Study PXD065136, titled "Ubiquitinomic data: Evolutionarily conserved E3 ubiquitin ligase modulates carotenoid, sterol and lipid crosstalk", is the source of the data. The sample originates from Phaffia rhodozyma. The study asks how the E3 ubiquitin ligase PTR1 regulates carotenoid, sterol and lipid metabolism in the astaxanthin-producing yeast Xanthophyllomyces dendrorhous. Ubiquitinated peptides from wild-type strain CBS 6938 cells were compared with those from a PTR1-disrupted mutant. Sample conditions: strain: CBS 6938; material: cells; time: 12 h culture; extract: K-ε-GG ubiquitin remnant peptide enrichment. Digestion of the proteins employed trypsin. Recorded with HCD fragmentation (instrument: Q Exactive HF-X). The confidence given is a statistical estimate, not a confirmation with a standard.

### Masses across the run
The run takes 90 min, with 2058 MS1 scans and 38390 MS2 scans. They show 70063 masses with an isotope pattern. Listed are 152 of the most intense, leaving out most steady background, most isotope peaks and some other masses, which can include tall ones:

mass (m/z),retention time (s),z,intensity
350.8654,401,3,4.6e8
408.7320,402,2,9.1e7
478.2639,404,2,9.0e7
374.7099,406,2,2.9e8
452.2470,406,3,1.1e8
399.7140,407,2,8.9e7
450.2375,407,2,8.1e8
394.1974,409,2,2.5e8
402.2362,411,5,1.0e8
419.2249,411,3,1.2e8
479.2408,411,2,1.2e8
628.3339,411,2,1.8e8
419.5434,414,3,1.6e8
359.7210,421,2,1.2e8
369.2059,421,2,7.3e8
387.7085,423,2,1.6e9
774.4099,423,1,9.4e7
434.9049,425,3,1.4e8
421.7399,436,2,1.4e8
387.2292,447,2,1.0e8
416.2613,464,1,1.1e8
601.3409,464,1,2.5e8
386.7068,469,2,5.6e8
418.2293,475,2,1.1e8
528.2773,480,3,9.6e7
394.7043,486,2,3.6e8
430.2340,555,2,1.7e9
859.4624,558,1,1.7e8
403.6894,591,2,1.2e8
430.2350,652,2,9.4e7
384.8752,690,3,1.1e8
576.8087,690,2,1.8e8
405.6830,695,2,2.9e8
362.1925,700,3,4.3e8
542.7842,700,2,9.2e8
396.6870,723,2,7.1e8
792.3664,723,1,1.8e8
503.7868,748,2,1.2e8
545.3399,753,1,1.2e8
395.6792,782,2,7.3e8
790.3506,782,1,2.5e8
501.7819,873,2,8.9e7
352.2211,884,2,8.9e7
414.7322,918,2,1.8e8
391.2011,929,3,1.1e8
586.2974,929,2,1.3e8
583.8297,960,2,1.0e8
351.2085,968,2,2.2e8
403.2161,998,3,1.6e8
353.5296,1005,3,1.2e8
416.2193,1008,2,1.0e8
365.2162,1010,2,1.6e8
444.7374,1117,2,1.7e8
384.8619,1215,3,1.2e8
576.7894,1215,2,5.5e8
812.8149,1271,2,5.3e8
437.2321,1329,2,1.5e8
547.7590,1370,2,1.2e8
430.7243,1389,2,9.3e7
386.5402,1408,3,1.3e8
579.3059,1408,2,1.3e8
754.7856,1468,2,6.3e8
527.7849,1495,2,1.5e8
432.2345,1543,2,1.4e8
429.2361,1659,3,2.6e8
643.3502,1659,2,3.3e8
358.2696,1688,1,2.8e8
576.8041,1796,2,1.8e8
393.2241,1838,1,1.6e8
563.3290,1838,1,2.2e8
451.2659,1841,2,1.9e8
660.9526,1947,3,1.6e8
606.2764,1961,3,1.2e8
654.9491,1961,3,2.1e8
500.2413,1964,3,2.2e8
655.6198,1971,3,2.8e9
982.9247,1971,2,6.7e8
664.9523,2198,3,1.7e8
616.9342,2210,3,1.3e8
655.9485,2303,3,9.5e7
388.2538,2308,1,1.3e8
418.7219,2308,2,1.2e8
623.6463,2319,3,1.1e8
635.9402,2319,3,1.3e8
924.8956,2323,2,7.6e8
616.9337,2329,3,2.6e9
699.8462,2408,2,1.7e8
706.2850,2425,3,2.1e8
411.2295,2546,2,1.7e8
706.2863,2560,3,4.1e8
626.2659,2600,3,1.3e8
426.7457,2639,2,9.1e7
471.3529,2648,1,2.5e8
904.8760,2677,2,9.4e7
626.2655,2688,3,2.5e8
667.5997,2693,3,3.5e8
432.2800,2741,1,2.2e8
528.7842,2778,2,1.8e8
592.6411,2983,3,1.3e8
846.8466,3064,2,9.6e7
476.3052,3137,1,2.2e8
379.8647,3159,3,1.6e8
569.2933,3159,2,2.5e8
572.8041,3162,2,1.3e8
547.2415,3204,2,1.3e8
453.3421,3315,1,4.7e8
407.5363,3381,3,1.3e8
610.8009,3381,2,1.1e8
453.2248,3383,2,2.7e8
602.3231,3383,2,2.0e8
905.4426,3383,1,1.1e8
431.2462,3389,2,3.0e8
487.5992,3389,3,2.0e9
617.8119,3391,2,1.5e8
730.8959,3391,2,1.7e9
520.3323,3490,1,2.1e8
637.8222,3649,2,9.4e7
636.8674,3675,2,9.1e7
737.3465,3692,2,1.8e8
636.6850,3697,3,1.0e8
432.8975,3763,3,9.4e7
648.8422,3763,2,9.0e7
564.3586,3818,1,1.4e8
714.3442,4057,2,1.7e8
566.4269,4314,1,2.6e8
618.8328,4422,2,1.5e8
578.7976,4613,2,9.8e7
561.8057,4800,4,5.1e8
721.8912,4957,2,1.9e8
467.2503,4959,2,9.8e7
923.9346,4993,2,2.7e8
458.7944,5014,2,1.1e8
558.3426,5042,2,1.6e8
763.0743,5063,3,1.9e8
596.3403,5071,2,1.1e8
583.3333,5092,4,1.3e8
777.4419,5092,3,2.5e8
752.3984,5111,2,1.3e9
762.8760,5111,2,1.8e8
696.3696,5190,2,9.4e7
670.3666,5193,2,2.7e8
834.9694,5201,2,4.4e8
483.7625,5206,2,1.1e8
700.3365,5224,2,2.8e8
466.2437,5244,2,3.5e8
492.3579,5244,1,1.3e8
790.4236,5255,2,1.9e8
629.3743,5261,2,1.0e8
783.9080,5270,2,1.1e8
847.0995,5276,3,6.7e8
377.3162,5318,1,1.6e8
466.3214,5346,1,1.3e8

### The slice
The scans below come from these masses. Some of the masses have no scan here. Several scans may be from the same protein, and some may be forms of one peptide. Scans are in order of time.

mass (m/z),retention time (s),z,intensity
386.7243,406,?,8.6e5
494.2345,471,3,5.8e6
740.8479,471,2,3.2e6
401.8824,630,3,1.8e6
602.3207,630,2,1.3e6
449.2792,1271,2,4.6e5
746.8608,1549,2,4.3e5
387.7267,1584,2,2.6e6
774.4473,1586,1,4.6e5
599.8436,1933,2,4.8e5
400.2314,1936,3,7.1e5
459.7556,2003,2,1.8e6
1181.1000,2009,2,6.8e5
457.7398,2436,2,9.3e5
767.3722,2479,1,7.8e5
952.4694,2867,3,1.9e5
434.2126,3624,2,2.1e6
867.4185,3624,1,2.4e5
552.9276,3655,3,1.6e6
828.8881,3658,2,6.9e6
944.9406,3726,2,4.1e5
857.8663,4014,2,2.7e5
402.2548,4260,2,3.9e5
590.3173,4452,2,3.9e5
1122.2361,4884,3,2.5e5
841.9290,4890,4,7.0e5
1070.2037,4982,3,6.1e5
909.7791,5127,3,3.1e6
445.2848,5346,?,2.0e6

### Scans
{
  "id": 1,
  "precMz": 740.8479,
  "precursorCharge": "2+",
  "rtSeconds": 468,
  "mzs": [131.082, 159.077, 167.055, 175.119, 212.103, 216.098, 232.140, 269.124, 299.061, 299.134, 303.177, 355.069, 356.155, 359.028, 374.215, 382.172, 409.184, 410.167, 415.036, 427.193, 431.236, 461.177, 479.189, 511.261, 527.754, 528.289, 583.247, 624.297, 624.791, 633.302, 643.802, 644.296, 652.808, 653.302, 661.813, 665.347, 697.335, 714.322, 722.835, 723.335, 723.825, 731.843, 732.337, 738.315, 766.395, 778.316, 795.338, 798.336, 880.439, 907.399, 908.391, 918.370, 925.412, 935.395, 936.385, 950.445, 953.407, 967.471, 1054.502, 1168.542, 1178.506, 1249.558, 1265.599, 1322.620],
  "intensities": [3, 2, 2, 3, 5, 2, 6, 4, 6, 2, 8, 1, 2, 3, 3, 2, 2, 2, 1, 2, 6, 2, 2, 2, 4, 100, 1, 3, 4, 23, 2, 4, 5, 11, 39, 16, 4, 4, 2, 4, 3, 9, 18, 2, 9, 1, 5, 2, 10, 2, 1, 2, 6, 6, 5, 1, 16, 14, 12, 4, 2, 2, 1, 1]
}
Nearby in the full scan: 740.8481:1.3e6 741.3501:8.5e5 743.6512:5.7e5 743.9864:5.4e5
Possible identities:
  SAGPNSSNTHPGAAGR | 0.99
Matched peaks: a2 131.082, b2 159.077, y1 175.119, internal PN 212.103, b3 216.098, y2 232.140, internal GPN 269.124, internal PNS 299.134, y3 303.177, internal GPNS 356.155, y4 374.215, b5-18 409.184, b5-17 410.167, b5 427.193, y5 431.236, y6-17 511.261, y11^2+ 527.754, y6 528.289, b7-18 583.247, y13-18^2+ 624.297, y13-17^2+ 624.791, y13^2+ 633.302, y14-18^2+ 652.808, y14-17^2+ 653.302, y14^2+ 661.813, y7 665.347, y15^2+ 697.335, p-18^2+ 731.843, p-17^2+ 732.337, y8 766.395, b9-18 798.336, y9 880.439, a10 925.412, b10-18 935.395, b10-17 936.385, y10-17 950.445, b10 953.407, y10 967.471, y11 1054.502, y12 1168.542, b14 1249.558, y13 1265.599, y14 1322.620

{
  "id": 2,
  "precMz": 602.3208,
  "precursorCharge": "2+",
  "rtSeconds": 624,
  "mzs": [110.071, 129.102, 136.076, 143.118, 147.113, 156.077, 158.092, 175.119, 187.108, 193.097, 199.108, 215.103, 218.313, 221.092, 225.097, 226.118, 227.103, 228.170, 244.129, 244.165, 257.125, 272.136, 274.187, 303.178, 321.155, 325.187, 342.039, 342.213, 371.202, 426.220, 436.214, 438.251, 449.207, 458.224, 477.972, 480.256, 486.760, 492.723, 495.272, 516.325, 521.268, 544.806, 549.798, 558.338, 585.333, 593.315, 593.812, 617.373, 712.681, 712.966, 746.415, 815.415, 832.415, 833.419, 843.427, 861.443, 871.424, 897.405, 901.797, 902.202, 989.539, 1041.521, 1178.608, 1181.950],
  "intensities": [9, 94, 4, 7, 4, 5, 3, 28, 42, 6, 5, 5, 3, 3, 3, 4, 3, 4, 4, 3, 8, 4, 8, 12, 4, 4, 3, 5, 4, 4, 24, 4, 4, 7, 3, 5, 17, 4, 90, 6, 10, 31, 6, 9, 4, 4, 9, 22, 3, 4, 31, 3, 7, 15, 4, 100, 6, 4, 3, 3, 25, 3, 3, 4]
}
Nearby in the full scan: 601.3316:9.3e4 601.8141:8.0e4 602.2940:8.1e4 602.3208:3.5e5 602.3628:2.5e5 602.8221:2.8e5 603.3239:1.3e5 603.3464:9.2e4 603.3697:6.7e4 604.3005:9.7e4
Possible identities:
  DVKDETK[GG]VR | 0.99
Matched peaks: y1-17 158.092, y1 175.119, a2 187.108, b2 215.103, internal VK 228.170, internal KD 244.129, y2 274.187, b3-18 325.187, internal K[GG]V 342.213, b4 458.224, y7-17^2+ 486.760, y7^2+ 495.272, y3 516.325, y8^2+ 544.806, p-18^2+ 593.315, p-17^2+ 593.812, y4 617.373, y5 746.415, y6-18 843.427, y6 861.443, y7 989.539

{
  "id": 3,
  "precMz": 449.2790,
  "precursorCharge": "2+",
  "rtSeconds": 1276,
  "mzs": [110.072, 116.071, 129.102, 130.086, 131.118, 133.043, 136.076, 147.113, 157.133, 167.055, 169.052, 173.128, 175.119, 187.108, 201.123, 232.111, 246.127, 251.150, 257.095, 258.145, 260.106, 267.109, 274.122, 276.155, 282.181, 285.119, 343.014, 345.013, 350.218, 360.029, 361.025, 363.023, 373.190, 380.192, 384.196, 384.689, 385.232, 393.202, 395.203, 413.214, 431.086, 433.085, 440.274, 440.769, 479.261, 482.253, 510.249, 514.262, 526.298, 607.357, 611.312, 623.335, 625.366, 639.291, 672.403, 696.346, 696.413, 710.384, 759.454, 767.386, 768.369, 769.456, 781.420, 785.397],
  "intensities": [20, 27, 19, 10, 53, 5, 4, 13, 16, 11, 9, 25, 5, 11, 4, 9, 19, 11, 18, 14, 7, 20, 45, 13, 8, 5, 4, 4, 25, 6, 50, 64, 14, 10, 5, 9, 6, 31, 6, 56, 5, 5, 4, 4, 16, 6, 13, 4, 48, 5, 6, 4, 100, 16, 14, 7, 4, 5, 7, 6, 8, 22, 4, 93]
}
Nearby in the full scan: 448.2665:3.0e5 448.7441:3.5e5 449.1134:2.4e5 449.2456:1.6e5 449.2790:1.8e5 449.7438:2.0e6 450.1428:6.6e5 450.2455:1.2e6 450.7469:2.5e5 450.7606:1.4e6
Possible identities:
  KPSPLSLR | 0.30
  KPSLISPR | 0.25
The evidence is split between these peptides.
Matched peaks, assuming the first: y1 175.119, y7^2+ 385.232, p-18^2+ 440.274, p-17^2+ 440.769, y6 672.403, y7 769.456
Likely also present: LC[Carbamidomethyl]VLHEK/2 at m/z 449.74, with y1 147.113, b2 274.122, y2 276.155, b3 373.190, y3 413.214, y4 526.298, b5 623.335, y5 625.366, y6 785.397

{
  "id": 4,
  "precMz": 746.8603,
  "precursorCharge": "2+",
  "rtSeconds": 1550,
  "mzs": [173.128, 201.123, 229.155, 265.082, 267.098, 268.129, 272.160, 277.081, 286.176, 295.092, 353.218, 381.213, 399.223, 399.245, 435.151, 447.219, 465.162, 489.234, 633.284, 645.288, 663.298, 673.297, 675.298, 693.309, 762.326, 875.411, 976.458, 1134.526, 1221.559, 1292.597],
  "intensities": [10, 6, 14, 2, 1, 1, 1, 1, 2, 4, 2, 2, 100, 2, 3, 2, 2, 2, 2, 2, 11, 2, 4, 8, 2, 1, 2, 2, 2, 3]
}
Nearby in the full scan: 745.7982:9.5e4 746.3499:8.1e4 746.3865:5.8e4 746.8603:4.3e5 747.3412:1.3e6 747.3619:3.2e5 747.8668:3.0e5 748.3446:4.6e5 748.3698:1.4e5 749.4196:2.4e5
Possible identities:
  TVASGTTIEGEGENK | 0.99
Matched peaks: a2 173.128, b2 201.123, b3 272.160, y4 447.219, y6 633.284, y7 762.326, y8 875.411, y9 976.458, y11 1134.526, y12 1221.559, y13 1292.597

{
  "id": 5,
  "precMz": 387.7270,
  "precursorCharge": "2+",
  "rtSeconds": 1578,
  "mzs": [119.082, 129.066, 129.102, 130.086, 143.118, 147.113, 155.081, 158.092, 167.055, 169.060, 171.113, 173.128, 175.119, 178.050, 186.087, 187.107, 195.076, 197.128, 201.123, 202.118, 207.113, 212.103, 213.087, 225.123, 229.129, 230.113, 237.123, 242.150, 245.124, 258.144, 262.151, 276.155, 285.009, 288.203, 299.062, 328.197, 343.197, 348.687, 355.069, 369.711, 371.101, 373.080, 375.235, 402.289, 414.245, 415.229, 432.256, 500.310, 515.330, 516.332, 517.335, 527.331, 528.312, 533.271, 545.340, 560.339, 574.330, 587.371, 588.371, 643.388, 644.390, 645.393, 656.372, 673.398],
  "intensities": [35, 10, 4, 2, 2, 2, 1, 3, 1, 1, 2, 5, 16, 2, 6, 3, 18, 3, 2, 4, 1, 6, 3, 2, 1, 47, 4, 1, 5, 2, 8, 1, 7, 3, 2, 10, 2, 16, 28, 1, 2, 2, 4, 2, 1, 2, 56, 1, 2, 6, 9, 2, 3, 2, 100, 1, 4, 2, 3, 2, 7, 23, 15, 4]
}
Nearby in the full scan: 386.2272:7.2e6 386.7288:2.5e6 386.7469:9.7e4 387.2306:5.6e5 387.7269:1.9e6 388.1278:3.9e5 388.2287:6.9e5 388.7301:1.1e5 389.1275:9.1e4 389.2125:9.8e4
Possible identities:
  TQLGLSR | 0.99
Matched peaks: internal LG-28 143.118, y1-17 158.092, internal LG 171.113, internal LS-28 173.128, y1 175.119, internal LS 201.123, a2 202.118, b2-18 212.103, b2-17 213.087, b2 230.113, internal QL 242.150, y2-17 245.124, internal GLS 258.144, y2 262.151, y6-18^2+ 328.197, b3 343.197, y3 375.235, y4-18 414.245, y4-17 415.229, y4 432.256, y5-18 527.331, y5-17 528.312, y5 545.340, y6-17 656.372, y6 673.398

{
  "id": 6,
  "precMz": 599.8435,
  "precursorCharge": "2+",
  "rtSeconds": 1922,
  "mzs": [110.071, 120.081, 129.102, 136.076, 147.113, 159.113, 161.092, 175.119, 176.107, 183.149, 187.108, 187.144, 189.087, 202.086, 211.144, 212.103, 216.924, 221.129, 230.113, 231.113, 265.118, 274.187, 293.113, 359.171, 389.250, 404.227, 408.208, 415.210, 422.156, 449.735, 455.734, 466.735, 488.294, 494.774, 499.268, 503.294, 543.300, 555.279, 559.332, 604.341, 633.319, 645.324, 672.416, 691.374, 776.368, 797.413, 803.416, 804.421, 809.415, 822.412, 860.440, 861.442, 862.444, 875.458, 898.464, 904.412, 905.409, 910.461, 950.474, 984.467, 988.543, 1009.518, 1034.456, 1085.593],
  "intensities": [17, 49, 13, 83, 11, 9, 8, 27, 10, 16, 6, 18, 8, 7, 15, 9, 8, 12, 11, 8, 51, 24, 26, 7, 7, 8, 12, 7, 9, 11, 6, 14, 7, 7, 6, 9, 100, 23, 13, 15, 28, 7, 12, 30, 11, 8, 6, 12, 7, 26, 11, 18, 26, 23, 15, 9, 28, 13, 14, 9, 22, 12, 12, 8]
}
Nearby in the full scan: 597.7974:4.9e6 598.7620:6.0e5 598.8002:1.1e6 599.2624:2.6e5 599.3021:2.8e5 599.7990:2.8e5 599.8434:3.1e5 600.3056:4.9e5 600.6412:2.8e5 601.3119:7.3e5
Possible identities:
  LPLK[GG]TEEVR | 0.99
Matched peaks: y1 175.119, a2 183.149, b2 211.144, y2 274.187, y7^2+ 494.774, y8^2+ 543.300, y5 633.319, y6 875.458, y7 988.543, y8 1085.593

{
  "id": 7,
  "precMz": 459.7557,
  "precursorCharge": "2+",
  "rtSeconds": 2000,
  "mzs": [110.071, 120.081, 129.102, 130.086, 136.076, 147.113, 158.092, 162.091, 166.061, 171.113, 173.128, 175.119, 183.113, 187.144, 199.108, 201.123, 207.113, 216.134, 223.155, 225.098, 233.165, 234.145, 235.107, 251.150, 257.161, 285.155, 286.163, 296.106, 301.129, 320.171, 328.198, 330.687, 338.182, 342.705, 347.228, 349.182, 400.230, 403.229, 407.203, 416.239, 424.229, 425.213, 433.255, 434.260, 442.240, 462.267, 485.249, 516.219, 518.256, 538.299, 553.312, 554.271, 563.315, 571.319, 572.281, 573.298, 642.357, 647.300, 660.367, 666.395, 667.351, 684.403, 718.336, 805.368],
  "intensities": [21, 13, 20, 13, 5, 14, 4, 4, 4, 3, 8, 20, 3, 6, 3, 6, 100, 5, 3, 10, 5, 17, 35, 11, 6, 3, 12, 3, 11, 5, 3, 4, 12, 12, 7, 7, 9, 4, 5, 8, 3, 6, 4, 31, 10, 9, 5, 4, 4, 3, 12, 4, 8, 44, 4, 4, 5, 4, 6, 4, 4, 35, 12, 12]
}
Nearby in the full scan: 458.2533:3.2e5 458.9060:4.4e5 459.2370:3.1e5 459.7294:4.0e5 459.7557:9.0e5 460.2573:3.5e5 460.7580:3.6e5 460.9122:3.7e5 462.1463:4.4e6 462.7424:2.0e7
Possible identities:
  SFIHSLSK | 0.99
Matched peaks: H immonium 110.071, F immonium 120.081, y1-18 129.102, y1-17 130.086, y1 147.113, a2 207.113, y2-18 216.134, internal IH-28 223.155, internal HS 225.098, y2 234.145, b2 235.107, internal IH 251.150, y5^2+ 286.163, internal IHS-18 320.171, internal IHS 338.182, y6^2+ 342.705, y3 347.228, y7^2+ 416.239, internal HSLS 425.213, y4 434.260, b4 485.249, y5-18 553.312, b5-18 554.271, y5 571.319, b5 572.281, y6-18 666.395, b6-18 667.351, y6 684.403
Likely also present: LSAEDIDR/2 at m/z 459.73, with y1 175.119, b2 201.123, y3 403.229, y4 518.256, y5 647.300, y6 718.336, y7 805.368

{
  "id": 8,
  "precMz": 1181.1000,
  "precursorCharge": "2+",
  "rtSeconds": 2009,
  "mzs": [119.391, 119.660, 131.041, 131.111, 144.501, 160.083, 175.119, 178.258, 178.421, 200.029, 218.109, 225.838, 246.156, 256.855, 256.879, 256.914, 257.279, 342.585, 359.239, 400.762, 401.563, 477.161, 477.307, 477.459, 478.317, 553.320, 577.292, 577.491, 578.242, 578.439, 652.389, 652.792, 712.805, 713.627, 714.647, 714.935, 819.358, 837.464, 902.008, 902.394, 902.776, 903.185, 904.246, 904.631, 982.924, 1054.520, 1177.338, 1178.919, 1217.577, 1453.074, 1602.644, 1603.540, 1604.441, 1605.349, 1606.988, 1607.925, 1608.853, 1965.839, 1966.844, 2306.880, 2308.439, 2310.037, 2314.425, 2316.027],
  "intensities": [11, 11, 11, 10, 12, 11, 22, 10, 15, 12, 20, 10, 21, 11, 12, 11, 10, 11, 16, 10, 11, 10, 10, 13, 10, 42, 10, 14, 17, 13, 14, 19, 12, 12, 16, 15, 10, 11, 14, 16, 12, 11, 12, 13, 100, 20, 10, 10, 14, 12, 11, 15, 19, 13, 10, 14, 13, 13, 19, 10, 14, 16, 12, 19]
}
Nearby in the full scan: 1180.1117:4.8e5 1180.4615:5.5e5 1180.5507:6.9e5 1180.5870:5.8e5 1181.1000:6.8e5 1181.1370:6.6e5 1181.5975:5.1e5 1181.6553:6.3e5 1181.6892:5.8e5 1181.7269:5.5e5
Possible identities: no confident match

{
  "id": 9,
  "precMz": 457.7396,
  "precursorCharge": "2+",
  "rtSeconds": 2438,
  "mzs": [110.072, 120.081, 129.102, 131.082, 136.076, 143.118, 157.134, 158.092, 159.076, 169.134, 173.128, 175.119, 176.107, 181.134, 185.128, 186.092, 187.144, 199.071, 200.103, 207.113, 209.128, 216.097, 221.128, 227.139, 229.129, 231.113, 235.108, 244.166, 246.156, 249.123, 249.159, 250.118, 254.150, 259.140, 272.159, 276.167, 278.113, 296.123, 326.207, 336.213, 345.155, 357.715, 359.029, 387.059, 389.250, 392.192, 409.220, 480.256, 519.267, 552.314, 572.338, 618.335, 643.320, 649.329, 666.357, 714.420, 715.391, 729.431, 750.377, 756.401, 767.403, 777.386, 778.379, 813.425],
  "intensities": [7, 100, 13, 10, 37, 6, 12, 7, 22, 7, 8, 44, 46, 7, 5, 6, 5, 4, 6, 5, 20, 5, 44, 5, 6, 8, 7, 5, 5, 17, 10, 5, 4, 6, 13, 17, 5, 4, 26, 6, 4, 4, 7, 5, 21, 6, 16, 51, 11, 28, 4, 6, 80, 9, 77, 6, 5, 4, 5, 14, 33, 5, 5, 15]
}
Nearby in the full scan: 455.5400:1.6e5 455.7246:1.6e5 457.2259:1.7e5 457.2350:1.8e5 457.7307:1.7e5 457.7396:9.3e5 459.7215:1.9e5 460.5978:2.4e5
Possible identities:
  TGLYAYAR | 0.99
Matched peaks: a2 131.082, Y immonium 136.076, y1-17 158.092, b2 159.076, y1 175.119, y2-17 229.129, a3 244.166, y2 246.156, b3-18 254.150, b3 272.159, y3-17 392.192, y3 409.220, y4 480.256, y5 643.320, y6 756.401, y7 813.425

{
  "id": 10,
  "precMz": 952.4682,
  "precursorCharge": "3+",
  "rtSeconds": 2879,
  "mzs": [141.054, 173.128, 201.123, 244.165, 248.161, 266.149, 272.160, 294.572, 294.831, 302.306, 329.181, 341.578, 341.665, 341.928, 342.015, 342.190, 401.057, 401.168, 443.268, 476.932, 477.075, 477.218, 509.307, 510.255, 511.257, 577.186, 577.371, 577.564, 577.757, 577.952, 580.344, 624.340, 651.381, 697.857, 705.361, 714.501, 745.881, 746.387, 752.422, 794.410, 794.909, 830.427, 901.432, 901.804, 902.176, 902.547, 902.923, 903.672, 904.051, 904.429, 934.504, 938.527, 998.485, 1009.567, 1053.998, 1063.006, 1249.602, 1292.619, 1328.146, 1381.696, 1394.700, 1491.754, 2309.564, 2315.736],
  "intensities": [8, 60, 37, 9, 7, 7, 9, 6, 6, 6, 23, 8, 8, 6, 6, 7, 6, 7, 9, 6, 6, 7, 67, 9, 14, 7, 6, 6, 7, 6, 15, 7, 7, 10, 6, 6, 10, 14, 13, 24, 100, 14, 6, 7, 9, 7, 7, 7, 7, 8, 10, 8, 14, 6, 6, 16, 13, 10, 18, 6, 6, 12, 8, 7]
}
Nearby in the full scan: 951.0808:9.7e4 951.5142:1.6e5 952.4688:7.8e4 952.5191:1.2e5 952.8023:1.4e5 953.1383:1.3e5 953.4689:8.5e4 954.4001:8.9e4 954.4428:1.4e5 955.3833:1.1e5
Possible identities:
  TVASGTTIEGEGENKEAGDASVTAAPPAPK | 0.90
Matched peaks: a2 173.128, b2 201.123, y2 244.165, internal APP 266.149, b3 272.160, internal KEA 329.181, y5 509.307, y6 580.344, y7 651.381, y16-18^2+ 746.387, y8 752.422, y10 938.527, y21^2+ 998.485, y11 1009.567, y22-18^2+ 1053.998, y22^2+ 1063.006, y27^2+ 1292.619, y28^2+ 1328.146, y15 1381.696

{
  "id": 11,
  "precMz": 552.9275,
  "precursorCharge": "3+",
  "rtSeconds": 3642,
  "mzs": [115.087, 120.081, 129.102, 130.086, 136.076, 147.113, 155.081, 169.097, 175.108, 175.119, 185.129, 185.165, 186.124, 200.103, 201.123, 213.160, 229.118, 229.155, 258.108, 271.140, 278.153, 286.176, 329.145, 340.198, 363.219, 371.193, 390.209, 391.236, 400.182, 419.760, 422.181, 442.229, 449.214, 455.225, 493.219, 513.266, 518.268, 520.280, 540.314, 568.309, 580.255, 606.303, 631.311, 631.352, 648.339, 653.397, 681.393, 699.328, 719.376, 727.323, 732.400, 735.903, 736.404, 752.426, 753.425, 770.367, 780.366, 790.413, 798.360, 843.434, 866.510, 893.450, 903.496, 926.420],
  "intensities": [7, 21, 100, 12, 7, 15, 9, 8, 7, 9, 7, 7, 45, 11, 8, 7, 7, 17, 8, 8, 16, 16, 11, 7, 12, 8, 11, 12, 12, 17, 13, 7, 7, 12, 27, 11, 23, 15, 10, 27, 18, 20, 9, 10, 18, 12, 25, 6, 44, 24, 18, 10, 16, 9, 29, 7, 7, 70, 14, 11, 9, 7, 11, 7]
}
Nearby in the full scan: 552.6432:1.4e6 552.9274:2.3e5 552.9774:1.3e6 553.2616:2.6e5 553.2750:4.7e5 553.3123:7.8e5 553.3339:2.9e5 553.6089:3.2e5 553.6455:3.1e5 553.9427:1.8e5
Possible identities:
  TTTSC[Carbamidomethyl]SLATQLASC[Carbamidomethyl]R | 0.90
Matched peaks: a2 175.108, y1 175.119, y3 422.181, y4 493.219, y5 606.303

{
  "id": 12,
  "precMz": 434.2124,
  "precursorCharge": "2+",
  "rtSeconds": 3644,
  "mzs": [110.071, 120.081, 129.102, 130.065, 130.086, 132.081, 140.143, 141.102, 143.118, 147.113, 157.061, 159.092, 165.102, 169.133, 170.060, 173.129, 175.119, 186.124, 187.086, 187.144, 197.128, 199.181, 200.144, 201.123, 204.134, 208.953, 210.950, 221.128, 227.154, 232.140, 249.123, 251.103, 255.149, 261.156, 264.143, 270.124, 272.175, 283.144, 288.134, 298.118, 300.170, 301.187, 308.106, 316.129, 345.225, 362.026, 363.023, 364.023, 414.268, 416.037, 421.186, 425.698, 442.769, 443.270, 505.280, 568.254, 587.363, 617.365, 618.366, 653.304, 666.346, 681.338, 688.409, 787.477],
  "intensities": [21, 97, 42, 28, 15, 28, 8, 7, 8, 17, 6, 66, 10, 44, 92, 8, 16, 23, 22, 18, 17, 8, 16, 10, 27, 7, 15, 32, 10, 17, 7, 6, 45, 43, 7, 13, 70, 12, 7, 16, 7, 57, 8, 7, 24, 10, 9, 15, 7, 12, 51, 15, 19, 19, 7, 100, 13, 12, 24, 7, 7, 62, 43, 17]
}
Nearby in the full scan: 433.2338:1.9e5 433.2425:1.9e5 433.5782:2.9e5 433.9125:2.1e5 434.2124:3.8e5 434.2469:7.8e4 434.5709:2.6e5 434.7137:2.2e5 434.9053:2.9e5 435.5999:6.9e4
Possible identities:
  WIFC[Carbamidomethyl]GGK | 0.99
Matched peaks: F immonium 120.081, y1-18 129.102, y1-17 130.086, y1 147.113, W immonium 159.092, y2-18 186.124, y2 204.134, y3 261.156, a2 272.175, b2 300.170, y4 421.186, p-17^2+ 425.698, y5 568.254, y6 681.338

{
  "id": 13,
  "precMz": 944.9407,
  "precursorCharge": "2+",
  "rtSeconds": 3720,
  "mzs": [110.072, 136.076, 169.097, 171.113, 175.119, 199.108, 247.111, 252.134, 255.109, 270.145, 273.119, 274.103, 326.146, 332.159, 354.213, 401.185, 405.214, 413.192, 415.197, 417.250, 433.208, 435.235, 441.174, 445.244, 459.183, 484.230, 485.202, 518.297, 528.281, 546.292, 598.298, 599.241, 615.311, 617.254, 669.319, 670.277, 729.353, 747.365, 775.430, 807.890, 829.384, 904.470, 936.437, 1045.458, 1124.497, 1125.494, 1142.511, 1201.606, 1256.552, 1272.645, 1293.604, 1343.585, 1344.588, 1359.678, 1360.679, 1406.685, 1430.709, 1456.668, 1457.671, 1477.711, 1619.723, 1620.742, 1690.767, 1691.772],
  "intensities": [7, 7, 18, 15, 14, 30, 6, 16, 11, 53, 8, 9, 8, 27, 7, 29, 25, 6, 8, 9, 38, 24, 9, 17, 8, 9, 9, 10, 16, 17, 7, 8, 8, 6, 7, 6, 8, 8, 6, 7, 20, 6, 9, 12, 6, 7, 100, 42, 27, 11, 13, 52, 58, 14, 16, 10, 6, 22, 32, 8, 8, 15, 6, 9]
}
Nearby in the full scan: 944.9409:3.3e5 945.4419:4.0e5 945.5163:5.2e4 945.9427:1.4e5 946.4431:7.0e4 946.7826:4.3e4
Possible identities:
  TPAYLSNPSEGSSYPYR | 0.99
Matched peaks: Y immonium 136.076, internal PA 169.097, a2 171.113, y1 175.119, b2 199.108, b3-18 252.134, b3 270.145, internal SEG 274.103, internal PAY 332.159, a4 405.214, b4-18 415.197, b4 433.208, y3 435.235, internal PAYL 445.244, a5 518.297, b5-18 528.281, b5 546.292, y4 598.298, b6-18 615.311, b7-18 729.353, b7 747.365, y7 829.384, y9 1045.458, y10-18 1124.497, y10-18 isotope 1125.494, y10 1142.511, y11 1256.552, y12 1343.585, y12 isotope 1344.588, y13 1456.668, y13 isotope 1457.671, y14 1619.723, y15 1690.767, y15 isotope 1691.772

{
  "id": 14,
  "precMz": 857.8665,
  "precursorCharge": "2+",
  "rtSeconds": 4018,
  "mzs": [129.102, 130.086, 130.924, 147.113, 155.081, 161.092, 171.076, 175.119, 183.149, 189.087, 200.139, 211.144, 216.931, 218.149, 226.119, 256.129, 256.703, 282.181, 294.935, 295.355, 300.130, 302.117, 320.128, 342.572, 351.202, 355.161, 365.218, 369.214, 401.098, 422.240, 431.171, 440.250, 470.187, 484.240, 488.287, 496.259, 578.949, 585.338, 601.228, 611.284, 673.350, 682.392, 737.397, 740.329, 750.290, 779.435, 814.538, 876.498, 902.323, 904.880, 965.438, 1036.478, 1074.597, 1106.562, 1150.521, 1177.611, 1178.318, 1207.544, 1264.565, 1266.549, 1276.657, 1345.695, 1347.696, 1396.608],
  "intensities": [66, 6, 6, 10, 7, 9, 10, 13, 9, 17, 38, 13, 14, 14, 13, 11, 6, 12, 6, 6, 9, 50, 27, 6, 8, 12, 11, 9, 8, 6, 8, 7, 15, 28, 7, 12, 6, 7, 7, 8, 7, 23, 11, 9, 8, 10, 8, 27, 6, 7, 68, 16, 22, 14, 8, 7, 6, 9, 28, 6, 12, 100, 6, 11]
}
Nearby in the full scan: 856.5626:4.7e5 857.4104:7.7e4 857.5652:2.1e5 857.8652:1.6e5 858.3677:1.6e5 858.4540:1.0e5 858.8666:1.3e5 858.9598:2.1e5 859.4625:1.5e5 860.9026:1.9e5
Possible identities:
  TSMMGGNAPQEDMFAK | 0.99
Matched peaks: y1-18 129.102, y1-17 130.086, y1 147.113, a2 161.092, b2-18 171.076, b2 189.087, y2-18 200.139, y2 218.149, internal GGNA 300.130, b3-18 302.117, b3 320.128, internal PQE 355.161, y3 365.218, internal PQED 470.187, y4 496.259, internal PQEDM 601.228, y5 611.284, y6 740.329, b8 750.290, y8 965.438, y9 1036.478, y10 1150.521, y11 1207.544, y12 1264.565

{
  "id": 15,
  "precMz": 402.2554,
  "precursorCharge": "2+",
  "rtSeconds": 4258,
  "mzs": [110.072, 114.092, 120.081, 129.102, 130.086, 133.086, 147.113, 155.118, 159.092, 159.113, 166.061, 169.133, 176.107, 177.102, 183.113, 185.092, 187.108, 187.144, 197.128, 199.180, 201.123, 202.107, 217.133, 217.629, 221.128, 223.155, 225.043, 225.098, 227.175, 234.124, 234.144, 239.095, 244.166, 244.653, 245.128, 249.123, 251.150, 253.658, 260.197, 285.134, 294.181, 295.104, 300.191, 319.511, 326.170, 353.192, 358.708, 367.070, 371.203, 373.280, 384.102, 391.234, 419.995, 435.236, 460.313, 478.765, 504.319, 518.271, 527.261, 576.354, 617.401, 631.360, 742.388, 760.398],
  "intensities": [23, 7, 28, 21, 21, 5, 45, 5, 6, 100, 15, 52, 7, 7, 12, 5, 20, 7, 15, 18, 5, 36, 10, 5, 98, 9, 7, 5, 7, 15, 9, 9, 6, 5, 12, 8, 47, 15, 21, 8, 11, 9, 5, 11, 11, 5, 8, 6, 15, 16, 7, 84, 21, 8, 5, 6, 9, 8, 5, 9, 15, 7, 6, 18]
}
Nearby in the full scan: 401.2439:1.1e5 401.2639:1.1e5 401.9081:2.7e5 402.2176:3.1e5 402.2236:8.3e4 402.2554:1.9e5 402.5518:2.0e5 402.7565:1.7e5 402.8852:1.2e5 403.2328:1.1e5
Possible identities:
  SVLIPFK | 0.98
Matched peaks: F immonium 120.081, y1-18 129.102, y1-17 130.086, y1 147.113, a2 159.113, b2 187.108, y2 294.181, b3 300.191, y3 391.234, y4 504.319, y5 617.401
Likely also present: TFPVEIFHSK/3 at m/z 402.22, with y2 234.144, b2 249.123, y3 371.203, y4 518.271, y5 631.360, y6 760.398

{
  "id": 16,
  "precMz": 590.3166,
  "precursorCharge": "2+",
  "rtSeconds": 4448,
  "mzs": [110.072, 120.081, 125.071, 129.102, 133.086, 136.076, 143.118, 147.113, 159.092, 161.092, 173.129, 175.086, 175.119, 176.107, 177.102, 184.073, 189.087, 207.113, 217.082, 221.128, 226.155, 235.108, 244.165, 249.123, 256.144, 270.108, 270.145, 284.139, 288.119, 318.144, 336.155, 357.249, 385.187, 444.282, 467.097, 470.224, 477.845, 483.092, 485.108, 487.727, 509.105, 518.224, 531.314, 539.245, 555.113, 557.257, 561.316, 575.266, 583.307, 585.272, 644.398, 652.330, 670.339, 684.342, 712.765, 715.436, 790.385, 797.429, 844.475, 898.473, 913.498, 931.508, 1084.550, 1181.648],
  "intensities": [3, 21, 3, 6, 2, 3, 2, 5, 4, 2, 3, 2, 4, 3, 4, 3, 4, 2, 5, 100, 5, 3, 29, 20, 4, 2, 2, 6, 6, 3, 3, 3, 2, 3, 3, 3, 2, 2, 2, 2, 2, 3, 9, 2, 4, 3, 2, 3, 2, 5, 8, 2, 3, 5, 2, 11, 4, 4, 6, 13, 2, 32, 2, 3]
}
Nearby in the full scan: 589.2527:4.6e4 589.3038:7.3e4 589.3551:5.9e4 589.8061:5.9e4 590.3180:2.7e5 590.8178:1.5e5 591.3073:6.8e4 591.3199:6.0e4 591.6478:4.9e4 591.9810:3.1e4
Possible identities:
  TFSEALSSLPK | 0.99
Matched peaks: F immonium 120.081, y1-18 129.102, y1 147.113, internal SE-28 189.087, internal FS-28 207.113, internal SE 217.082, a2 221.128, y2-18 226.155, internal FS 235.108, y2 244.165, b2 249.123, internal SEA-18 270.108, internal SEA 288.119, b3-18 318.144, b3 336.155, y3 357.249, y4 444.282, b5-18 518.224, y5 531.314, y6 644.398, y7 715.436, y8 844.475, y9-18 913.498, y9 931.508

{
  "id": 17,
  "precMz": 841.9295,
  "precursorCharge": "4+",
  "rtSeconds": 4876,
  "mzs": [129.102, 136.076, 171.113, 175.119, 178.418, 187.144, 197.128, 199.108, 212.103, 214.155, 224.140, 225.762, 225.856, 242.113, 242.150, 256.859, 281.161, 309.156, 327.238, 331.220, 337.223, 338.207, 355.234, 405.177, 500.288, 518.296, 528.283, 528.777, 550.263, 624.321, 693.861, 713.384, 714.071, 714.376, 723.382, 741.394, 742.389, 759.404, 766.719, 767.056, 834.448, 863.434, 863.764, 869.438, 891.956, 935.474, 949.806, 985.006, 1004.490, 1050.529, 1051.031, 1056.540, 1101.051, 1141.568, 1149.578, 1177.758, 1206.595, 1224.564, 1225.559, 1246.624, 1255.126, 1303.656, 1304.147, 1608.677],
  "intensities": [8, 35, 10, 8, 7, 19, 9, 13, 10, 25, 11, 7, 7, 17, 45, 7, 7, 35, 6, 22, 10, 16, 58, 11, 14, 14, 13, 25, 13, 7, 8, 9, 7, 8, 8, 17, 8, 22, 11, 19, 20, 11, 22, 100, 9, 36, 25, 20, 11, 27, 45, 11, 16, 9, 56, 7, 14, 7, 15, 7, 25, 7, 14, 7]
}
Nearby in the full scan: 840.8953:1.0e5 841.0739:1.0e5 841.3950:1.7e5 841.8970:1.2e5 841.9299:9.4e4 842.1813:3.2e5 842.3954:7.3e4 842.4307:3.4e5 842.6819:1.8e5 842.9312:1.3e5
Possible identities:
  QLIYPGSPPNPTMVSDLEK[GG]QPPTNTVDRR | 0.99
Matched peaks: Y immonium 136.076, internal PT-28 171.113, y1 175.119, internal PT 199.108, internal PN 212.103, a2 214.155, b2-18 224.140, internal PGS 242.113, b2 242.150, internal PPN 309.156, a3 327.238, y2 331.220, b3-18 337.223, b3-17 338.207, b3 355.234, internal YPGS 405.177, b4-18 500.288, b4 518.296, y9^2+ 528.283, internal PGSPPN 550.263, y11^2+ 713.384, b7-18 741.394, b7 759.404, y19^3+ 766.719, y19^3+ isotope 767.056, y13^2+ 834.448, y22^3+ 869.438, y14^2+ 891.956, y15^2+ 935.474, y25^3+ 949.806, y16^2+ 985.006, y17^2+ 1050.529, y17^2+ isotope 1051.031, y18^2+ 1101.051, y19^2+ 1149.578, y20^2+ 1206.595, y21-17^2+ 1246.624, y21^2+ 1255.126, y22^2+ 1303.656, y22^2+ isotope 1304.147

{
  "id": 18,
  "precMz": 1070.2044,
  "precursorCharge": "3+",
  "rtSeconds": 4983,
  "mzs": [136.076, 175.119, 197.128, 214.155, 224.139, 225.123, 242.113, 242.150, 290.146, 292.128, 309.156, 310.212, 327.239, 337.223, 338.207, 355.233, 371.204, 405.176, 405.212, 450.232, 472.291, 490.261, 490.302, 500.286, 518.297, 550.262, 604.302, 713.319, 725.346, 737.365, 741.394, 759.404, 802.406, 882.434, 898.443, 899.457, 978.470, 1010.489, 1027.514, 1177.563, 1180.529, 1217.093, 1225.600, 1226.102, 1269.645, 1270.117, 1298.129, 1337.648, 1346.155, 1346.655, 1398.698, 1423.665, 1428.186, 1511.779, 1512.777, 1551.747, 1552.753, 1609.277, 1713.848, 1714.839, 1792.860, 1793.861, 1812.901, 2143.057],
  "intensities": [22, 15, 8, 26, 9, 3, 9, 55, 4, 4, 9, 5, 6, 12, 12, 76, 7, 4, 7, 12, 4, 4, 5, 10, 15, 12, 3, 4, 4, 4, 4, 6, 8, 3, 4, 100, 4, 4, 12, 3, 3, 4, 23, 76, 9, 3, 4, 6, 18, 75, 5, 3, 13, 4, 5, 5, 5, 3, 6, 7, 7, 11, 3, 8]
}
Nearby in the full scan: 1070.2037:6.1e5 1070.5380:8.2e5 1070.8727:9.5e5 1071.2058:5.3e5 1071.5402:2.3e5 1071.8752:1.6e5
Compared with scan 17, the neutral mass is about 156.10 Da lighter. Recurring here: scan 17's b2, b3, b4, b7 and y1. Shifted by that mass, divided by the ion's charge: scan 17's y9^2+ to 450.232 (y8^2+ here), y22^2+ to 1225.600 (y21^2+ here).
Possible identities:
  QLIYPGSPPNPTMVSDLEK[GG]QPPTNTVDR | 0.99
Matched peaks: Y immonium 136.076, y1 175.119, a2 214.155, b2-18 224.139, b2-17 225.123, internal PGS 242.113, b2 242.150, y2 290.146, internal PPN 309.156, a3 327.239, b3-18 337.223, b3-17 338.207, b3 355.233, y3-18 371.204, internal YPGS 405.176, y8^2+ 450.232, y4 490.261, a4 490.302, b4-18 500.286, b4 518.297, internal PGSPPN 550.262, y5 604.302, b7-18 741.394, b7 759.404, y7 802.406, y8-17 882.434, y15-17^2+ 898.443, y8 899.457, y9-17 1010.489, y9 1027.514, y21-17^2+ 1217.093, y21^2+ 1225.600, y10 1269.645, y24-17^2+ 1337.648, y24^2+ 1346.155, y11 1398.698, y12 1511.779, y12 isotope 1512.777, y14 1713.848, y14 isotope 1714.839, b17-17 1793.861, y15 1812.901

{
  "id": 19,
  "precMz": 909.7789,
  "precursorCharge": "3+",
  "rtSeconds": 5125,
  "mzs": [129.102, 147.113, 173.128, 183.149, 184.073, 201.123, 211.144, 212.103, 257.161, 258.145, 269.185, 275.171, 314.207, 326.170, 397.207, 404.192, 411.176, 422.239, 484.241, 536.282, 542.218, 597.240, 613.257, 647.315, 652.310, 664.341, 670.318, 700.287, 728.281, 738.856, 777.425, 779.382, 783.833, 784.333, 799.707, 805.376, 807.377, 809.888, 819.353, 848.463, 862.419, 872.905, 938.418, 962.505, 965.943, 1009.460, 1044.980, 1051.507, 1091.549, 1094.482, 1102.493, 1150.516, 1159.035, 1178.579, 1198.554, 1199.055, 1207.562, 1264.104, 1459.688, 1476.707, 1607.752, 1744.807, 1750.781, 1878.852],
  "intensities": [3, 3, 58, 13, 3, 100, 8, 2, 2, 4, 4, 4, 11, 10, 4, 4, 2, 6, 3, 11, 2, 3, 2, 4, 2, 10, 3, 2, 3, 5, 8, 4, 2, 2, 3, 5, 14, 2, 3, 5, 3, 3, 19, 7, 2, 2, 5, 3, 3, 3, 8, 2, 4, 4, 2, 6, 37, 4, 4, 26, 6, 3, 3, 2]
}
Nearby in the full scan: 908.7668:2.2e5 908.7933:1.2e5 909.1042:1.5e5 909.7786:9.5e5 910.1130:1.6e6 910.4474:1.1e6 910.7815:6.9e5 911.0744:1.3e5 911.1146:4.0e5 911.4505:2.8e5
Possible identities:
  TVIPLDASWHMPNSSENALQNFQK | 0.99
Matched peaks: y1-18 129.102, y1 147.113, a2 173.128, internal IP-28 183.149, b2 201.123, internal IP 211.144, internal PN 212.103, y2-18 257.161, y2-17 258.145, y2 275.171, b3 314.207, internal PLD 326.170, internal PLDA 397.207, internal SWH 411.176, y3 422.239, internal PLDAS 484.241, y4 536.282, internal SWHM 542.218, y5-17 647.315, y5 664.341, internal PLDASW 670.318, y13^2+ 738.856, y6 777.425, y21^3+ 805.376, b15-18^2+ 809.888, y7 848.463, y15^2+ 872.905, y8 962.505, y16^2+ 965.943, y17^2+ 1009.460, y18^2+ 1044.980, y9 1091.549, y19^2+ 1102.493, y20-17^2+ 1150.516, y20^2+ 1159.035, y10 1178.579, y21-18^2+ 1198.554, y21-17^2+ 1199.055, y21^2+ 1207.562, y22^2+ 1264.104, y13-17 1459.688, y13 1476.707, y14 1607.752, y15 1744.807

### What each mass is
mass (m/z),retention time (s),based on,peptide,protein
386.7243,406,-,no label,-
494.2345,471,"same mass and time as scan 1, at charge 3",SAGPNSSNTHPGAAGR,RNA-binding protein LARP/SRO9 and related La domain proteins (A0A0F7SI11)
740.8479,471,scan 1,SAGPNSSNTHPGAAGR,RNA-binding protein LARP/SRO9 and related La domain proteins (A0A0F7SI11)
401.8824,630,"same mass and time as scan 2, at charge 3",DVKDETK[GG]VR,RNA-binding protein LARP/SRO9 and related La domain proteins (A0A0F7SI11)
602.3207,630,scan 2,DVKDETK[GG]VR,RNA-binding protein LARP/SRO9 and related La domain proteins (A0A0F7SI11)
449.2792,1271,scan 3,KPSPLSLR (only a guess),-
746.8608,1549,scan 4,TVASGTTIEGEGENK,RNA-binding protein LARP/SRO9 and related La domain proteins (A0A0F7SI11)
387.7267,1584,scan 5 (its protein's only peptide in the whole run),TQLGLSR,Uncharacterized protein (A0A0F7SEZ8) (rests on one peptide)
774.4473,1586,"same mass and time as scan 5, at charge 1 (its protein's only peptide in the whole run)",TQLGLSR,Uncharacterized protein (A0A0F7SEZ8) (rests on one peptide)
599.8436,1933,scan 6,LPLK[GG]TEEVR,Arsenical pump-driving atpase (A0A0F7SLX5)
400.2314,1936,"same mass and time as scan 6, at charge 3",LPLK[GG]TEEVR,Arsenical pump-driving atpase (A0A0F7SLX5)
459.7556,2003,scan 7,SFIHSLSK,Synaptic vesicle transporter SVOP and related transporters (Major facilitator superfamily) (A0A0F7SYZ6)
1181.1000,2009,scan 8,no label,-
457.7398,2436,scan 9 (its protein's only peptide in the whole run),TGLYAYAR,Protein-S-isoprenylcysteine O-methyltransferase (A0A0F7SV90) (rests on one peptide)
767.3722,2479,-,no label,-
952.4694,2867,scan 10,TVASGTTIEGEGENKEAGDASVTAAPPAPK,RNA-binding protein LARP/SRO9 and related La domain proteins (A0A0F7SI11)
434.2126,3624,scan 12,WIFC[Carbamidomethyl]GGK,Arsenical pump-driving atpase (A0A0F7SLX5)
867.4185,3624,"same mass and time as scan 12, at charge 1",WIFC[Carbamidomethyl]GGK,Arsenical pump-driving atpase (A0A0F7SLX5)
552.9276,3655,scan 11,TTTSC[Carbamidomethyl]SLATQLASC[Carbamidomethyl]R,Arsenical pump-driving atpase (A0A0F7SLX5)
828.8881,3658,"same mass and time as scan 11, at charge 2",TTTSC[Carbamidomethyl]SLATQLASC[Carbamidomethyl]R,Arsenical pump-driving atpase (A0A0F7SLX5)
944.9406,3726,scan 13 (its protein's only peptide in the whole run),TPAYLSNPSEGSSYPYR,p53-mediated apoptosis protein EI24/PIG8 (A0A0F7SIZ6) (rests on one peptide)
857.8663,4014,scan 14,TSMMGGNAPQEDMFAK,Arsenical pump-driving atpase (A0A0F7SLX5)
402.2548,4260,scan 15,SVLIPFK,Synaptic vesicle transporter SVOP and related transporters (Major facilitator superfamily) (A0A0F7SYZ6)
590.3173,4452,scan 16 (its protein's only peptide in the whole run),TFSEALSSLPK,non-specific serine/threonine protein kinase (A0A0F7SKG5) (rests on one peptide)
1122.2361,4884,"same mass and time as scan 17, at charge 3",QLIYPGSPPNPTMVSDLEK[GG]QPPTNTVDRR,Synaptic vesicle transporter SVOP and related transporters (Major facilitator superfamily) (A0A0F7SYZ6)
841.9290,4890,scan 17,QLIYPGSPPNPTMVSDLEK[GG]QPPTNTVDRR,Synaptic vesicle transporter SVOP and related transporters (Major facilitator superfamily) (A0A0F7SYZ6)
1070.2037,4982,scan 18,QLIYPGSPPNPTMVSDLEK[GG]QPPTNTVDR,Synaptic vesicle transporter SVOP and related transporters (Major facilitator superfamily) (A0A0F7SYZ6)
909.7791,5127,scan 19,TVIPLDASWHMPNSSENALQNFQK,Mercaptopyruvate sulfurtransferase/thiosulfate sulfurtransferase (A0A0F7SL15)
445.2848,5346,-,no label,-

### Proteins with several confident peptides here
- Scans 1, 2, 4 and 10: 4 peptides of RNA-binding protein LARP/SRO9 and related La domain proteins (A0A0F7SI11, Phaffia rhodozyma). These scans cover residues 110-139, 273-288 and 541-549 of its 613 residues.
- Scans 6, 11, 12 and 14: 4 peptides of Arsenical pump-driving atpase (A0A0F7SLX5, Phaffia rhodozyma). These scans cover residues 35-41, 47-61, 199-214 and 312-320 of its 346 residues.
- Scans 7, 15, 17 and 18: 4 peptides of Synaptic vesicle transporter SVOP and related transporters (Major facilitator superfamily) (A0A0F7SYZ6, Phaffia rhodozyma). These scans cover residues 35-63 and 311-325 of its 539 residues.